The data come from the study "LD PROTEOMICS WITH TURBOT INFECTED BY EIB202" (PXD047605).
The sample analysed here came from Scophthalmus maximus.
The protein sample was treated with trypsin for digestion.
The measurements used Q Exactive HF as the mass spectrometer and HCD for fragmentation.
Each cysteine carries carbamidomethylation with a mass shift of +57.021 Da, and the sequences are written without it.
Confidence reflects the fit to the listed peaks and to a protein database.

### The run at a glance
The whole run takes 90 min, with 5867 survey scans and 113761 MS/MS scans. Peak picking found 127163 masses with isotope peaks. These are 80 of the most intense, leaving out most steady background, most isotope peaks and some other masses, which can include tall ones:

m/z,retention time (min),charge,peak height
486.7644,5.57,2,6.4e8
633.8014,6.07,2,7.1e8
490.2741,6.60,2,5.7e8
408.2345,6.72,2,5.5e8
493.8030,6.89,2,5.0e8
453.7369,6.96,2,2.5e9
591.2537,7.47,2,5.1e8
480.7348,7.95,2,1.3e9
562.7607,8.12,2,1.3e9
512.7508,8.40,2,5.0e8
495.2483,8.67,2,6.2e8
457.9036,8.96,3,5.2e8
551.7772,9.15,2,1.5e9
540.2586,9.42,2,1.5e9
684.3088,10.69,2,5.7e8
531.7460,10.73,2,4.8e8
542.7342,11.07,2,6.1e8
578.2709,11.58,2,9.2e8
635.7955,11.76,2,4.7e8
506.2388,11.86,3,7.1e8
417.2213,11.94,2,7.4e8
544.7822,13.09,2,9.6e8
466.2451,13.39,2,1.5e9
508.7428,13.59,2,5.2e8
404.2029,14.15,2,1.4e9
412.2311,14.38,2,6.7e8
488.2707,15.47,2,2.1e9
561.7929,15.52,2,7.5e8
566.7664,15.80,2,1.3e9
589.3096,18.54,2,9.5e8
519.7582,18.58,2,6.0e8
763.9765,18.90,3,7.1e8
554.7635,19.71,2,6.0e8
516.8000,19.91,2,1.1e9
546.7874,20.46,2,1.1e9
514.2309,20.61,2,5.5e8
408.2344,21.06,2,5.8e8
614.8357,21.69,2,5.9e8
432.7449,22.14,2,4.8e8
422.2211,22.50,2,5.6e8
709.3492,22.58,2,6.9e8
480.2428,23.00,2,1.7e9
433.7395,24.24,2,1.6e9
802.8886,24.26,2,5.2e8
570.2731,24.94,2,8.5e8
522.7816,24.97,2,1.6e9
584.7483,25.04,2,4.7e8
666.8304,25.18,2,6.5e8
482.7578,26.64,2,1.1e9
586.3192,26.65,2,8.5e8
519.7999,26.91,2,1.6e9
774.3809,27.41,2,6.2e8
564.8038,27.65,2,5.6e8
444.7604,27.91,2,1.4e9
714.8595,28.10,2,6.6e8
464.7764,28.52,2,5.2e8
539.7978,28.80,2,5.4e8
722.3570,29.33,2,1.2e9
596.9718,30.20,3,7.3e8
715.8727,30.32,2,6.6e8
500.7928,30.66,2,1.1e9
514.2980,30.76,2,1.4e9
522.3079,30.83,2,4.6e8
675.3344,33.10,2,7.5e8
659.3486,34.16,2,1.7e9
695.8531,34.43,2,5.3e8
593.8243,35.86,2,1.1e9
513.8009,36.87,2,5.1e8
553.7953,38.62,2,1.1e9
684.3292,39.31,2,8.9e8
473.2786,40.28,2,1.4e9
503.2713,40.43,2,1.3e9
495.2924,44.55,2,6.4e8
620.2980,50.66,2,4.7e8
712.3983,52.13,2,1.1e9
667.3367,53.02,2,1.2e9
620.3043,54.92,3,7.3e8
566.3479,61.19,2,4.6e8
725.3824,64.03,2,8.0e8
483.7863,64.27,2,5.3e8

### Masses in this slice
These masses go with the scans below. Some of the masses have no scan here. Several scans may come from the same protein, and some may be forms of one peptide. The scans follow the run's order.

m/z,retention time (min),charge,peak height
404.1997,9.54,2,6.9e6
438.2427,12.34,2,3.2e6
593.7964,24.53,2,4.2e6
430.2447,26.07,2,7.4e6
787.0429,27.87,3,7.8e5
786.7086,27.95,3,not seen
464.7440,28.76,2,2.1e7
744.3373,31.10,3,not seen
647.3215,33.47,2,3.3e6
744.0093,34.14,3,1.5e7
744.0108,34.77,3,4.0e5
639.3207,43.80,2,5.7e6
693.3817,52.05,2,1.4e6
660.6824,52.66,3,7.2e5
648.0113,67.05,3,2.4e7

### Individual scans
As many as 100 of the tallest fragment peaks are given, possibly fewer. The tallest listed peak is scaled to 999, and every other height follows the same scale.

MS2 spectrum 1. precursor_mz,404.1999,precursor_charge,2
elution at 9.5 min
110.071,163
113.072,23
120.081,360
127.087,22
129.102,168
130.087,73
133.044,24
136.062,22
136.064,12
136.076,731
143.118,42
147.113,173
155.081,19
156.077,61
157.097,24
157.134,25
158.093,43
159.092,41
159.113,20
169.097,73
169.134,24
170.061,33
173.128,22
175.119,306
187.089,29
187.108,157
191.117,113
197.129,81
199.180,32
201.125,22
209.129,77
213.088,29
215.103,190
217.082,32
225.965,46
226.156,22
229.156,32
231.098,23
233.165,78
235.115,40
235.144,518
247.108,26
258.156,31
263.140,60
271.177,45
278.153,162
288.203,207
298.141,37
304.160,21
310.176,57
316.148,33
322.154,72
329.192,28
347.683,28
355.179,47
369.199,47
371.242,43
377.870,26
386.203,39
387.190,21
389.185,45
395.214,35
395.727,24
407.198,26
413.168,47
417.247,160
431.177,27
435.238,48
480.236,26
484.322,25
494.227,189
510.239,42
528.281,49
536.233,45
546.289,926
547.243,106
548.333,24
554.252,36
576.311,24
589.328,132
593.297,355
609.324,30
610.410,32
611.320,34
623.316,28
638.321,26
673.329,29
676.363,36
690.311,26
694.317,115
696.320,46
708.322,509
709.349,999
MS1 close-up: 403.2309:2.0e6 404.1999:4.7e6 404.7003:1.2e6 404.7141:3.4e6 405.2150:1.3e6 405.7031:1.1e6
Candidates:
* VDVSEMK (0.99)
Fragment assignments:
y1-H2O 129.102
y1-NH3 130.087
y1 147.113
a2 187.108
b2 215.103
y2 278.153
internal VSE-H2O 298.141
internal VSE 316.148
y3-H2O 389.185
y3 407.198
internal DVSE 431.177
y4 494.227
y5 593.297
y6-H2O 690.311
y6 708.322

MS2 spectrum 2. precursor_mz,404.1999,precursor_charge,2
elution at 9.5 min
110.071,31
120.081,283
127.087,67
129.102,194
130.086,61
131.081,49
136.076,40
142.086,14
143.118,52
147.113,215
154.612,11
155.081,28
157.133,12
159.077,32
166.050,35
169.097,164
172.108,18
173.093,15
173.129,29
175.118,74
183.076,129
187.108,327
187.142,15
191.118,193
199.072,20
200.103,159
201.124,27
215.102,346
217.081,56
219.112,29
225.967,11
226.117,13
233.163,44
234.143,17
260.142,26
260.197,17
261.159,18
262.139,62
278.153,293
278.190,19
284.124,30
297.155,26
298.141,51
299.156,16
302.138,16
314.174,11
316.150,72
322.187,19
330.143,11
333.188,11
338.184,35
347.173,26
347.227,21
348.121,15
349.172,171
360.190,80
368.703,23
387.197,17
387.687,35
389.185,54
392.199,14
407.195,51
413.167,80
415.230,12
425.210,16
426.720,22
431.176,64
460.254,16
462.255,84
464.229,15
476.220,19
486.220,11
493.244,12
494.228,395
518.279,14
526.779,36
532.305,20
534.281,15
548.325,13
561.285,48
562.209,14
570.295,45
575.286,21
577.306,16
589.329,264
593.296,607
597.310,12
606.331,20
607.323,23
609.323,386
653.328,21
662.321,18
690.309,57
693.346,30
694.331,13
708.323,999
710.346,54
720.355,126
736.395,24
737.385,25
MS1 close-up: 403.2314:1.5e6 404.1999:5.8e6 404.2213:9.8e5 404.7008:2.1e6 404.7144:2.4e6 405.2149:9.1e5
The same precursor as scan 1 and at about the same time. Recurring here: scan 1's b2, y1, y2, y3, y4, y5 and y6.
Candidates:
* VDVSEMK (0.99)
Fragment assignments:
y1-H2O 129.102
y1-NH3 130.086
y1 147.113
a2 187.108
internal SE-H2O 199.072
b2 215.102
internal SE 217.081
y2-H2O 260.142
y2 278.153
y5++ 297.155
internal VSE-H2O 298.141
b3 314.174
internal VSE 316.150
internal SEM 348.121
y3-H2O 389.185
y3 407.195
internal DVSE 431.176
y4-H2O 476.220
y4 494.228
y5-H2O 575.286
y5 593.296
y6-H2O 690.309
y6 708.323
Likely co-fragmented peptide: AFGGQSLK (2+, m/z 404.22): b2 219.112, y2 260.197, y3 347.227, y5 532.305, y6 589.329, y7 736.395

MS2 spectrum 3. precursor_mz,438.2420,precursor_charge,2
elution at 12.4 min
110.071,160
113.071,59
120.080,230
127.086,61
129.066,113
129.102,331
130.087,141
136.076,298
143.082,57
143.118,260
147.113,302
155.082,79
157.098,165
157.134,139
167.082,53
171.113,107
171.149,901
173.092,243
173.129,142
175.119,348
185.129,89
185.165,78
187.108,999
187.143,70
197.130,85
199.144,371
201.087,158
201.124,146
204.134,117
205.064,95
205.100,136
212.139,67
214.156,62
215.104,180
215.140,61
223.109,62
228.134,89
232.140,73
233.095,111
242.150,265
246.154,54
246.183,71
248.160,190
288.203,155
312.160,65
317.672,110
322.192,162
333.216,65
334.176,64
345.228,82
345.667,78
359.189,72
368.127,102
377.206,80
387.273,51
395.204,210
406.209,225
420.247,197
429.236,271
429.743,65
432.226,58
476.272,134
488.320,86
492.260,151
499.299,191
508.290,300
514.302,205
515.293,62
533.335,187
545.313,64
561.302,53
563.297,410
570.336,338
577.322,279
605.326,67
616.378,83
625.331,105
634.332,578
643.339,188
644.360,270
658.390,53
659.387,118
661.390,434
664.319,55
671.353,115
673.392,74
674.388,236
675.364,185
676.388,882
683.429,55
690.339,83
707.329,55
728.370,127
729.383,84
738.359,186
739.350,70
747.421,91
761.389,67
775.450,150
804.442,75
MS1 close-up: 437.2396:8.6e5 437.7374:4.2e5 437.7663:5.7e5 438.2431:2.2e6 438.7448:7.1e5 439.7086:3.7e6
Candidates:
* AGLAAM(+15.99)GIR (0.99)
Fragment assignments:
b2 129.066
y1 175.119
a3 214.156
b3 242.150
y2 288.203
y6++ 317.672
y3 345.228
prec-H2O++ 429.236
y4 492.260
y5-CH4SO 499.299
y5 563.297
y6-CH4SO 570.336
y6 634.332
y7 747.421
y8 804.442

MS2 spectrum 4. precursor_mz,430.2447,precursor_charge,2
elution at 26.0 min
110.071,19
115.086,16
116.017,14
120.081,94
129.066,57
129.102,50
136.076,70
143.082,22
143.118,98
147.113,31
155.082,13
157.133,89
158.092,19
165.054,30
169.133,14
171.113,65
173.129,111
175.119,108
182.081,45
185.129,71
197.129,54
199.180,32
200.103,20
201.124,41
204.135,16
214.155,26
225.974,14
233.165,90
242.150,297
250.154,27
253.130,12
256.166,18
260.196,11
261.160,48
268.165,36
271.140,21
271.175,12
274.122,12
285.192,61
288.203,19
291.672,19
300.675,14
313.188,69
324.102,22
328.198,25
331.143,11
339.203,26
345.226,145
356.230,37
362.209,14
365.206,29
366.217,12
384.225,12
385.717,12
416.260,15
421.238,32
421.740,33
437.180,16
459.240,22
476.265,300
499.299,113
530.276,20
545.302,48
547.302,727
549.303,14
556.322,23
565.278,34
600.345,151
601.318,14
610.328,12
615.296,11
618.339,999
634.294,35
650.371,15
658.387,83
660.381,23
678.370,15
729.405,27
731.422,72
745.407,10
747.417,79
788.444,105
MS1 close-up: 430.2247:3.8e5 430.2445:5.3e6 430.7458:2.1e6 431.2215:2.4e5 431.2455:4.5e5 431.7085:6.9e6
Relative to scan 3, this peptide measures about 15.99 Da lighter. Recurring here: that scan's b2, b3, y1, y2 and y3. Shifted by that mass: that scan's y4 to 476.265, y5 to 547.302, y6 to 618.339, y7 to 731.422, y8 to 788.444.
Candidates:
* AGLAAMGIR (0.99)
Fragment assignments:
internal AA-CO 115.086
b2 129.066
internal AA 143.082
internal GL-CO 143.118
internal LA-CO 157.133
y1-NH3 158.092
internal GL 171.113
y1 175.119
internal LA 185.129
a3 214.155
b3 242.150
internal LAA 256.166
y2-NH3 271.175
internal AAM 274.122
a4 285.192
y2 288.203
b4 313.188
y3-NH3 328.198
internal AAMG 331.143
y3 345.226
a5 356.230
y7++ 366.217
b5 384.225
prec-H2O++ 421.238
prec-H2O++ isotope 421.740
y4-NH3 459.240
y4 476.265
y5-NH3 530.276
y5 547.302
y6-NH3 601.318
y6 618.339
y7 731.422
y8 788.444

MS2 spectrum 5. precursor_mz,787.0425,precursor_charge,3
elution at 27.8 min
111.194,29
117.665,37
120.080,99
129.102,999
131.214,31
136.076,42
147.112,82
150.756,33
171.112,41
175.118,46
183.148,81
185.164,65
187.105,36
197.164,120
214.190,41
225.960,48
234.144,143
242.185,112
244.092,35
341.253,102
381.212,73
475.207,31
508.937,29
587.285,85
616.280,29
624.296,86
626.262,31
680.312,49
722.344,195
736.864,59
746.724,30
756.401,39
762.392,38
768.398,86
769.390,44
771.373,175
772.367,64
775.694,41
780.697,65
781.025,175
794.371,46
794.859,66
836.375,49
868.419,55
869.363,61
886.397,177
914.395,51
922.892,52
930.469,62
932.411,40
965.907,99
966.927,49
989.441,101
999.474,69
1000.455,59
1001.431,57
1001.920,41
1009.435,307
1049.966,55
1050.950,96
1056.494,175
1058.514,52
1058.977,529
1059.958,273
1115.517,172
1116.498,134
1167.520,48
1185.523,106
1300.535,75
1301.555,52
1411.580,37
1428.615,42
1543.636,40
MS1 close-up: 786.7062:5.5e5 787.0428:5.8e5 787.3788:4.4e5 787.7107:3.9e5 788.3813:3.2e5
Candidates:
* KIVSSGDKDQDEGLDFNEFSK selected as M+1 (0.99)
Fragment assignments:
Imm-F 120.080
y1-H2O 129.102
y1 147.112
internal GL 171.112
internal VS 187.105
a2 214.190
y2 234.144
b2 242.185
internal DQ 244.092
b3 341.253
y3 381.212
b11++ 587.285
y5 624.296
b13++ 680.312
b14++ 736.864
y6 771.373
prec-H2O+++ 780.697
prec-NH3+++ 781.025
b15++ 794.371
y14++ 836.375
y7-NH3 869.363
y7 886.397
y17++ 965.907
b18++ 989.441
y8 999.474
y18++ 1009.435
y19-H2O++ 1049.966
y9 1056.494
y19++ 1058.977
y20++ 1115.517
y10-H2O 1167.520
y10 1185.523
y12-NH3 1411.580
y12 1428.615
y13 1543.636

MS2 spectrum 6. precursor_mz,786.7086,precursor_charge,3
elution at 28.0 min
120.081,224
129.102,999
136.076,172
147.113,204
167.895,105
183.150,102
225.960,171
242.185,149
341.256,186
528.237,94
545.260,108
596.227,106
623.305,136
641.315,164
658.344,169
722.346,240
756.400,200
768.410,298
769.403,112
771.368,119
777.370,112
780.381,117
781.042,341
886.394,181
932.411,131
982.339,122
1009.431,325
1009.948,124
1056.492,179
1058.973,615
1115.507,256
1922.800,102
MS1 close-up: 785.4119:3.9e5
Candidates:
* KIVSSGDKDQDEGLDFNEFSK (0.90)
Fragment assignments:
Imm-F 120.081
y1-H2O 129.102
y1 147.113
b2 242.185
b3 341.256
y6 771.368
prec-NH3+++ 781.042
y7 886.394
y18++ 1009.431
y9 1056.492
y19++ 1058.973
y20++ 1115.507

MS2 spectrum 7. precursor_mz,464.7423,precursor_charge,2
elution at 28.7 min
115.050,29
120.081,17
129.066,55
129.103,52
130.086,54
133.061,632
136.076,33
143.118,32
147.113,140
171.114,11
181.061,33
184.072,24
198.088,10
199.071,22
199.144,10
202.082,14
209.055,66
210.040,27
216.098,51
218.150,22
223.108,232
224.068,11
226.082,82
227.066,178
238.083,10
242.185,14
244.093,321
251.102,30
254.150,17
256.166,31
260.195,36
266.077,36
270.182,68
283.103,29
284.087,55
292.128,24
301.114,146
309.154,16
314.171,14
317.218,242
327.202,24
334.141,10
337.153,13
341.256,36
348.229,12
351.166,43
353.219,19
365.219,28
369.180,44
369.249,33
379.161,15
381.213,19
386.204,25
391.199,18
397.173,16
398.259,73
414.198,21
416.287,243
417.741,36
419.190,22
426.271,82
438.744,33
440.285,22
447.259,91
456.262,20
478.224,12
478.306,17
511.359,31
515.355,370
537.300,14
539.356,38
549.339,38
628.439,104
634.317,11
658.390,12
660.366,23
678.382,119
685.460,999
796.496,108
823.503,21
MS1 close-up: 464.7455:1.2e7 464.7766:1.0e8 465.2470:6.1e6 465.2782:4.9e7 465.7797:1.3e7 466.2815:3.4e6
Candidates:
* SYEALFAK (0.90)
Fragment assignments:
Imm-F 120.081
y1-H2O 129.103
y1-NH3 130.086
Imm-Y 136.076
y1 147.113
y2 218.150
a2 223.108
b2 251.102
y3 365.219
y4 478.306
y5 549.339
y6-H2O 660.366
y6 678.382
Likely co-fragmented peptide: DQGIVVGIK (2+, m/z 464.78): b2 244.093, y2 260.195, b3 301.114, y3 317.218, b4 414.198, y4 416.287, y5 515.355, y6 628.439, y7 685.460

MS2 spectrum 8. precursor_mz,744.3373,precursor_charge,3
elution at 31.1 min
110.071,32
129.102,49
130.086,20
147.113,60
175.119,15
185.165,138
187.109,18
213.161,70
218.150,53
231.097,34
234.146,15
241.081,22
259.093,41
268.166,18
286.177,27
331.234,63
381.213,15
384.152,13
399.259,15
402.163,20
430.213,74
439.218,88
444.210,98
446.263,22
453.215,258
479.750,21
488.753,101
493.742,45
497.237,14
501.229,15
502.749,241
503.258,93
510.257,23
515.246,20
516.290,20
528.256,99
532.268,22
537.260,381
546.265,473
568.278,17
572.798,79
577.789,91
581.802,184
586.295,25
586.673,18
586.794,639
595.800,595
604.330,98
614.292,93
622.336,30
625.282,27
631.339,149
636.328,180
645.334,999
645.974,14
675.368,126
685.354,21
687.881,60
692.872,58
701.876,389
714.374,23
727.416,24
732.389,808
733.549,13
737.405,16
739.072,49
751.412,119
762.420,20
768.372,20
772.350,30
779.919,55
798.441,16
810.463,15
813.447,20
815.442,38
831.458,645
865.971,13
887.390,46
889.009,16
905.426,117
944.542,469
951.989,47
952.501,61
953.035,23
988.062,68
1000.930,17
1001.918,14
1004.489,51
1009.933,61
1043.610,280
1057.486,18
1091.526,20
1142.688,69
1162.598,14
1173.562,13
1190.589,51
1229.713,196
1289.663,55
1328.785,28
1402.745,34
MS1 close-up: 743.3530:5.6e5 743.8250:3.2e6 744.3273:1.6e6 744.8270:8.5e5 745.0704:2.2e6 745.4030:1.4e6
Candidates:
* IVSSGDKDQDEGLDFN(+0.98)EFSK (0.90)
Fragment assignments:
y1-H2O 129.102
y1-NH3 130.086
y1 147.113
a2 185.165
b2 213.161
y2 234.146
y3 381.213
y4 510.257
y5 625.282
y6 772.350
y7 887.390
y18-H2O++ 1000.930
y18++ 1009.933
y9 1057.486

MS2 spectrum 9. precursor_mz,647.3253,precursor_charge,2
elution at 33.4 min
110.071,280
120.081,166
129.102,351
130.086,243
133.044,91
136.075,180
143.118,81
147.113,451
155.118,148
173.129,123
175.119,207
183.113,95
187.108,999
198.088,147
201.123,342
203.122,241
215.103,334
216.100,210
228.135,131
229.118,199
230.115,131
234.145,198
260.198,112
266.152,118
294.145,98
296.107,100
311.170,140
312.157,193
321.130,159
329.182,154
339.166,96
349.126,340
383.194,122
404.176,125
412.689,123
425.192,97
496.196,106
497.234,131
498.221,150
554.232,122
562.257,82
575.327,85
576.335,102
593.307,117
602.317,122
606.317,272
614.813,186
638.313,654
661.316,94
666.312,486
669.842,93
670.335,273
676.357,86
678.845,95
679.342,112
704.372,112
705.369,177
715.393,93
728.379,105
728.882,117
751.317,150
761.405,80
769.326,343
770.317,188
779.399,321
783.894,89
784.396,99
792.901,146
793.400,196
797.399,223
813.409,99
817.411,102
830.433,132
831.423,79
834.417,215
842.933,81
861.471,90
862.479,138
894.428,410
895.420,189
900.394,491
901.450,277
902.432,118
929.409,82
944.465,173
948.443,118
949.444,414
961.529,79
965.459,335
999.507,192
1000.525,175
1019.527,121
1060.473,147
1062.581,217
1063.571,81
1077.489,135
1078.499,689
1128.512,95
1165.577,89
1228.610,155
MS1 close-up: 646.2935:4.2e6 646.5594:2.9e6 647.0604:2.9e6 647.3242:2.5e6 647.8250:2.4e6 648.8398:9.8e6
Candidates:
* QSLADLGM(+15.99)DISK (0.90)
Fragment assignments:
y1-H2O 129.102
y1-NH3 130.086
y1 147.113
b2-H2O 198.088
b2 216.100
y2 234.145
b3-H2O 311.170
b3-NH3 312.157
b3 329.182
b4-NH3 383.194
b5-H2O 497.234
b5-NH3 498.221
y6-CH4SO 602.317
prec-H2O++ 638.313
y6 666.312
y7 779.399
y8 894.428
b9-H2O 929.409
y9 965.459
y11 1165.577
Likely co-fragmented peptide: DVEDEETWIR (2+, m/z 646.29): y1 175.119, b2 215.103, y4 575.327, y5 704.372, y7 948.443, y8 1077.489

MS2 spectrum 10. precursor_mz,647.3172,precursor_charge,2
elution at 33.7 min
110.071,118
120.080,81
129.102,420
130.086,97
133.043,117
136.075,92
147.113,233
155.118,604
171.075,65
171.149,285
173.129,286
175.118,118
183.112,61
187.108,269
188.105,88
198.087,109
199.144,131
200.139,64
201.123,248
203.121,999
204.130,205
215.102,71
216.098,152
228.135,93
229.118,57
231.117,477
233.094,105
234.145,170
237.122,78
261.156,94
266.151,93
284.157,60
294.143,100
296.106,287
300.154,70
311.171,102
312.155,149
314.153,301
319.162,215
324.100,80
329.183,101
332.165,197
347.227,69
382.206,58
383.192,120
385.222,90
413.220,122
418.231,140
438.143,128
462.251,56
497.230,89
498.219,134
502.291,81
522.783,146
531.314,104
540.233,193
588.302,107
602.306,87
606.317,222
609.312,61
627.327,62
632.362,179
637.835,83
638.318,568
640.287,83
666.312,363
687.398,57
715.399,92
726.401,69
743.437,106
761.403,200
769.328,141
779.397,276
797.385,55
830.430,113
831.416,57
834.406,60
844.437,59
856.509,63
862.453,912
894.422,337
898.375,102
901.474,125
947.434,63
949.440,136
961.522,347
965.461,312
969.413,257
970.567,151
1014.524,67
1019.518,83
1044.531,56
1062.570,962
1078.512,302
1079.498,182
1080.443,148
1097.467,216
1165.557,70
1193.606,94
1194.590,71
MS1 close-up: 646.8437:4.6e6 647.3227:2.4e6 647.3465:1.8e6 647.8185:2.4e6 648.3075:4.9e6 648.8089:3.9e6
The same precursor as scan 9 and at about the same time. The peaks in common include that scan's b2, b3, y1, y2, y6, y7, y8 and y9.
Candidates:
* QSLADLGM(+15.99)DISK (0.90)
Fragment assignments:
y1-H2O 129.102
y1-NH3 130.086
y1 147.113
a2 188.105
b2-H2O 198.087
b2 216.098
y2 234.145
internal LAD 300.154
b3-H2O 311.171
b3-NH3 312.155
b3 329.183
y3 347.227
b4-H2O 382.206
b4-NH3 383.192
y4 462.251
b5-H2O 497.230
b5-NH3 498.219
prec-H2O++ 638.318
y6 666.312
y7-CH4SO 715.399
y7 779.397
y8-CH4SO 830.430
y8 894.422
y9 965.461

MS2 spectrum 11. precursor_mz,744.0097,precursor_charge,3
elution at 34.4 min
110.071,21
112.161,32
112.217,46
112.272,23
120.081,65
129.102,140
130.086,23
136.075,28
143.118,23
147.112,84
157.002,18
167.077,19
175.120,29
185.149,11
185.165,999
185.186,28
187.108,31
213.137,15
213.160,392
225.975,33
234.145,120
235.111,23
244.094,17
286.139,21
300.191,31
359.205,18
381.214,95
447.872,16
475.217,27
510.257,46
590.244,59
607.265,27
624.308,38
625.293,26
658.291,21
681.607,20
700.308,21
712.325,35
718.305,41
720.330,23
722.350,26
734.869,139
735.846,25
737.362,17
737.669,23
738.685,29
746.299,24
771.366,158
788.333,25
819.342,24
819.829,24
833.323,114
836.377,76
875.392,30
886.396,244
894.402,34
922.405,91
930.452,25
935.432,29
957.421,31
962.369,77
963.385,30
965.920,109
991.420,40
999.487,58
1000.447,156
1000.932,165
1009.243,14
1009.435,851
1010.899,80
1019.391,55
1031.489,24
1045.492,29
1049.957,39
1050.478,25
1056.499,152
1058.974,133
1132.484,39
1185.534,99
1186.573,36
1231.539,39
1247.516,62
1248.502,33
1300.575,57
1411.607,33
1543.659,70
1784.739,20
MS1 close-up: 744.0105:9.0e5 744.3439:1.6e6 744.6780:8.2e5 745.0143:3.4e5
Relative to scan 8, the neutral mass is about 0.98 Da lighter. Recurring here: scan 8's b2, y1, y2, y3 and y4. Shifted by that mass, divided by the ion's charge: scan 8's y5 to 624.308, y6 to 771.366, y7 to 886.396, y9 to 1056.499, y18++ to 1009.435.
Candidates:
* IVSSGDKDQDEGLDFNEFSK (0.99)
Fragment assignments:
Imm-F 120.081
y1-H2O 129.102
y1-NH3 130.086
y1 147.112
a2 185.165
internal VS 187.108
b2 213.160
y2 234.145
internal DQ 244.094
internal GLD 286.139
b3 300.191
y3 381.214
y4 510.257
y5-NH3 607.265
y5 624.308
y6 771.366
y14++ 836.377
y7 886.396
y16++ 922.405
b9 930.452
y17-NH3++ 957.421
y17++ 965.920
y8 999.487
y18-H2O++ 1000.447
y18-NH3++ 1000.932
y18++ 1009.435
b10 1045.492
y19-H2O++ 1049.957
y9 1056.499
y19++ 1058.974
y10 1185.534
b12 1231.539
y11 1300.575
y12-NH3 1411.607
y13 1543.659

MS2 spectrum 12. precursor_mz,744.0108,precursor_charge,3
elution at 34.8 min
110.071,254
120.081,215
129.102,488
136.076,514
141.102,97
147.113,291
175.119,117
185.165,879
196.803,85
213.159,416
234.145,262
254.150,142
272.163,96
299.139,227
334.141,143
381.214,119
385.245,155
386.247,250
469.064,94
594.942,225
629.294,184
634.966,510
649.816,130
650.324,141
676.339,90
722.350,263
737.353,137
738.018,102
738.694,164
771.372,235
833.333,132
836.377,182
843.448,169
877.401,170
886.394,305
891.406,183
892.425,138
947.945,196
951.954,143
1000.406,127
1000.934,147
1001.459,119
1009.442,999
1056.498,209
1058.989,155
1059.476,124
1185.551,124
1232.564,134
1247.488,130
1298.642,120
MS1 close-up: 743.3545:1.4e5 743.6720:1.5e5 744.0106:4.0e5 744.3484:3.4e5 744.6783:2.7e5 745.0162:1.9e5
The same precursor as scan 11 and at about the same time. Shared peaks include scan 11's y3, y6, y7, y9, y10, y14++, y18++ and y19++.
Candidates:
* IVSSGDKDQDEGLDFNEFSK (0.99)
Fragment assignments:
Imm-F 120.081
y1-H2O 129.102
y1 147.113
a2 185.165
b2 213.159
y2 234.145
y3 381.214
prec-H2O+++ 738.018
y6 771.372
y14++ 836.377
y7 886.394
y18-NH3++ 1000.934
y18++ 1009.442
y9 1056.498
y19++ 1058.989
y10 1185.551

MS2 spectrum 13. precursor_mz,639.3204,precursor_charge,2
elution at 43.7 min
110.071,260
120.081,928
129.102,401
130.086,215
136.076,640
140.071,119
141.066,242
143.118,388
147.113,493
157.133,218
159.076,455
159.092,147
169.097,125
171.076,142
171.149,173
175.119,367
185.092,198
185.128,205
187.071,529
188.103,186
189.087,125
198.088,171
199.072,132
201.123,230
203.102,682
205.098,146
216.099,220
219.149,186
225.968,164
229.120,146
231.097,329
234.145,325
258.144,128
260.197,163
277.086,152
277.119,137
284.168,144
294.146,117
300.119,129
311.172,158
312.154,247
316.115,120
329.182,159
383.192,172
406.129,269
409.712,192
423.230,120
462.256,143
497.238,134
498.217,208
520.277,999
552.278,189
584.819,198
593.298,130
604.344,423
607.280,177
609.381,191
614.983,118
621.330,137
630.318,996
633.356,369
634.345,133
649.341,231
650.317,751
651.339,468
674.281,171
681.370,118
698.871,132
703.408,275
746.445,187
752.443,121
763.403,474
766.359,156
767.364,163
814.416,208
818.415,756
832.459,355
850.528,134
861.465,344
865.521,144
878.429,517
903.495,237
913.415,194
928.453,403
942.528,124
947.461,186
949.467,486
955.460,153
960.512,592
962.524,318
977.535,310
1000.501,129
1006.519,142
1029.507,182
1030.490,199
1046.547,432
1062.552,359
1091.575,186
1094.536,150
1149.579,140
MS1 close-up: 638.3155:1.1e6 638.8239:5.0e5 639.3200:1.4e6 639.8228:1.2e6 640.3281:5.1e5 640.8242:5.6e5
Relative to scan 10, this peptide measures about 15.99 Da lighter. Recurring here: scan 10's b2, b3, y1, y2 and y4. Shifted by that mass: that scan's y6 to 650.317, y7 to 763.403, y8 to 878.429, y9 to 949.467.
Candidates:
* QSLADLGMDISK (0.99)
Fragment assignments:
y1-H2O 129.102
y1-NH3 130.086
y1 147.113
a2 188.103
b2-H2O 198.088
b2-NH3 199.072
b2 216.099
y2 234.145
b3-H2O 311.172
b3-NH3 312.154
b3 329.182
b4-NH3 383.192
y4 462.256
b5-H2O 497.238
b5-NH3 498.217
y5 593.298
prec-H2O++ 630.318
y6 650.317
y7 763.403
y8 878.429
b9-H2O 913.415
y9 949.467
y10 1062.552
y11 1149.579

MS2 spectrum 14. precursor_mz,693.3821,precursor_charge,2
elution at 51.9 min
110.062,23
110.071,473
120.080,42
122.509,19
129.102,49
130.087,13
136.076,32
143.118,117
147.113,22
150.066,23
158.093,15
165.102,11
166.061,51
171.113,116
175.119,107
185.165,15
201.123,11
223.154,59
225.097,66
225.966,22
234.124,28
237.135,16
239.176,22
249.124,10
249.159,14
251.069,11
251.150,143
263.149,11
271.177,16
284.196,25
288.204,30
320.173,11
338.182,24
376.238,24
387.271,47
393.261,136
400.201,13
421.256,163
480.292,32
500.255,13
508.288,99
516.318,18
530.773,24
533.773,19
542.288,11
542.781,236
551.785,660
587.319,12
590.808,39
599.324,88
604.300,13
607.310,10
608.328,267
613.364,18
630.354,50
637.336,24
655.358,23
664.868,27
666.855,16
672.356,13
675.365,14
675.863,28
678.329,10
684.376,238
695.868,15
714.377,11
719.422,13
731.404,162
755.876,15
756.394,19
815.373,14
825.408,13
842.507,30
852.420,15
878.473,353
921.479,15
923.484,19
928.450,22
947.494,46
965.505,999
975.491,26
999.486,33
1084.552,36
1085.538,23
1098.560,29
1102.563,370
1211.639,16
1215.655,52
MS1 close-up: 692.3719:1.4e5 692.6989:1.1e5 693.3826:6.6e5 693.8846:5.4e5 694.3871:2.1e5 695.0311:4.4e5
Candidates:
* IVAKDGFFGLYR (0.90)
Fragment assignments:
Imm-F 120.080
Imm-Y 136.076
y1-NH3 158.093
y1 175.119
a2 185.165
b3 284.196
y2-H2O 320.173
y2 338.182
y4 508.288
y9-H2O++ 542.781
y9++ 551.785
y5 655.358
prec-H2O++ 684.376
b7-NH3 714.377
b7 731.404
b8 878.473
y9-H2O 1084.552
y9-NH3 1085.538
y9 1102.563
b11 1211.639

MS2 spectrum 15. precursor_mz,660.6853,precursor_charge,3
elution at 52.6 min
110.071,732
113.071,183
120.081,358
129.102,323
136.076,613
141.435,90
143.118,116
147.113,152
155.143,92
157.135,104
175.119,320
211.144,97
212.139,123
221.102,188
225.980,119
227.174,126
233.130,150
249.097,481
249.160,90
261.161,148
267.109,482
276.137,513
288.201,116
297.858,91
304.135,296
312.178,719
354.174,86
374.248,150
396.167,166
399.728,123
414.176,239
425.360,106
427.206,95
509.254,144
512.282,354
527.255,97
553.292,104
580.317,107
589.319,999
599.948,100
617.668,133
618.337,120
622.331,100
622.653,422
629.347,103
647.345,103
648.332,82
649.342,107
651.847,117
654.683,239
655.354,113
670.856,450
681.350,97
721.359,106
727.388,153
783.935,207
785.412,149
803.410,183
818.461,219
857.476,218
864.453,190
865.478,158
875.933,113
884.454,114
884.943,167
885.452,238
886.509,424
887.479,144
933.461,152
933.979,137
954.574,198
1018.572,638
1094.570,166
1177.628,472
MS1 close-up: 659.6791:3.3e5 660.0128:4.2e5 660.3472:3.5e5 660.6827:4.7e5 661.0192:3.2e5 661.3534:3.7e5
Candidates:
* EHFLLYPGHNLEEIIR (0.99)
Fragment assignments:
Imm-H 110.071
Imm-F 120.081
Imm-Y 136.076
y1 175.119
internal LL 227.174
b2-H2O 249.097
internal FL 261.161
b2 267.109
y2 288.201
b3-H2O 396.167
b3 414.176
b4-H2O 509.254
y8++ 512.282
b4 527.255
y10-H2O++ 580.317
y10++ 589.319
y15+++ 617.668
b5-H2O 622.331
prec-H2O+++ 654.683
y11++ 670.856
y12++ 727.388
y13++ 783.935
b6-H2O 785.412
b6 803.410
y14++ 857.476
y7 886.509
y10 1177.628

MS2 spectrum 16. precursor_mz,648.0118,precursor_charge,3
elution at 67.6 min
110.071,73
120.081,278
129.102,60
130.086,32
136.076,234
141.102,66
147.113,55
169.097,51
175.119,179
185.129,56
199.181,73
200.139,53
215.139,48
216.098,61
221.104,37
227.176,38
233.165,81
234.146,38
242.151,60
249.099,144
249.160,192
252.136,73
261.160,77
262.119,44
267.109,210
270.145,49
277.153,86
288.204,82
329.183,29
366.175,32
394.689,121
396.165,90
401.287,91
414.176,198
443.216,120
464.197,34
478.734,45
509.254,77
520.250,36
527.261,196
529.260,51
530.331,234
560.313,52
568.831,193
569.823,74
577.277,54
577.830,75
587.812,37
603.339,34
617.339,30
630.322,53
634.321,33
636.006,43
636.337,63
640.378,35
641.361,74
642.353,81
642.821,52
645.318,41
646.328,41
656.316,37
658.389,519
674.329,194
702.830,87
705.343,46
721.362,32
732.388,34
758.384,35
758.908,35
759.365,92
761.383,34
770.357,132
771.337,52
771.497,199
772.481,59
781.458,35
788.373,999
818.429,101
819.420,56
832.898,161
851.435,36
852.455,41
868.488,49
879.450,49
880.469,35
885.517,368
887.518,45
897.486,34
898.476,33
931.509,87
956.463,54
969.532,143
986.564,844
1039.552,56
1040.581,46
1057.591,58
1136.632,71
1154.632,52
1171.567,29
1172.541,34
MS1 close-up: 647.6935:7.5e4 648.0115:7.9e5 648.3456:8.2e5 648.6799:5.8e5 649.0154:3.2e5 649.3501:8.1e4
Candidates:
* EHFLFNPATNLQEIIR (0.99)
Fragment assignments:
Imm-H 110.071
Imm-F 120.081
internal PA-CO 141.102
internal PA 169.097
y1 175.119
internal II-CO 199.181
internal TN 216.098
internal II 227.176
internal FL-CO 233.165
internal LQ 242.151
b2-H2O 249.099
internal PAT-H2O 252.136
internal FL 261.160
internal FN 262.119
b2 267.109
internal PAT 270.145
y2 288.204
internal TNL 329.183
b6++ 394.689
b3-H2O 396.165
y3 401.287
b3 414.176
b7++ 443.216
b8++ 478.734
b4-H2O 509.254
b9-H2O++ 520.250
b4 527.261
b9++ 529.260
y4 530.331
y10-H2O++ 568.831
b10-H2O++ 577.277
y10++ 577.830
y5-H2O 640.378
y5-NH3 641.361
b11++ 642.821
b5-H2O 656.316
y5 658.389
b5 674.329
b6-H2O 770.357
b6 788.373
y7-NH3 868.488
y7 885.517
y15-NH3++ 898.476
b8 956.463
y8-NH3 969.532
y8 986.564
y9-NH3 1040.581
y9 1057.591
y10-H2O 1136.632

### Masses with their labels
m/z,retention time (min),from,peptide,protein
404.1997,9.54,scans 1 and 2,VDVSEMK,slc25a24
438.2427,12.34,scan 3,AGLAAM(+15.99)GIR,slc25a24
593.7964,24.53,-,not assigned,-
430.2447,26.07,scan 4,AGLAAMGIR,slc25a24
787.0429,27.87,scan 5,KIVSSGDKDQDEGLDFNEFSK selected as M+1,slc25a24
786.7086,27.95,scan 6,KIVSSGDKDQDEGLDFNEFSK,slc25a24
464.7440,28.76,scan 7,SYEALFAK,slc25a24
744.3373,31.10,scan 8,IVSSGDKDQDEGLDFN(+0.98)EFSK,slc25a24
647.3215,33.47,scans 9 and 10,QSLADLGM(+15.99)DISK,slc25a24
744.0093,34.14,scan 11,IVSSGDKDQDEGLDFNEFSK,slc25a24
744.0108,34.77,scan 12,IVSSGDKDQDEGLDFNEFSK,slc25a24
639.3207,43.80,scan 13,QSLADLGMDISK,slc25a24
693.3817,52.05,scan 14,IVAKDGFFGLYR,a variant or close relative of slc25a24
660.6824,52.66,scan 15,EHFLLYPGHNLEEIIR,a variant or close relative of slc25a24
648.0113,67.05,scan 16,EHFLFNPATNLQEIIR,slc25a24

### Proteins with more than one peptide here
- Scans 1, 2, 3, 4, 5, 6, 7, 8, 9, 10, 11, 12, 13, 14, 15 and 16: 9 peptides of EF-hand domain-containing protein (slc25a24, A0A8D3BDL4) or of its close relatives.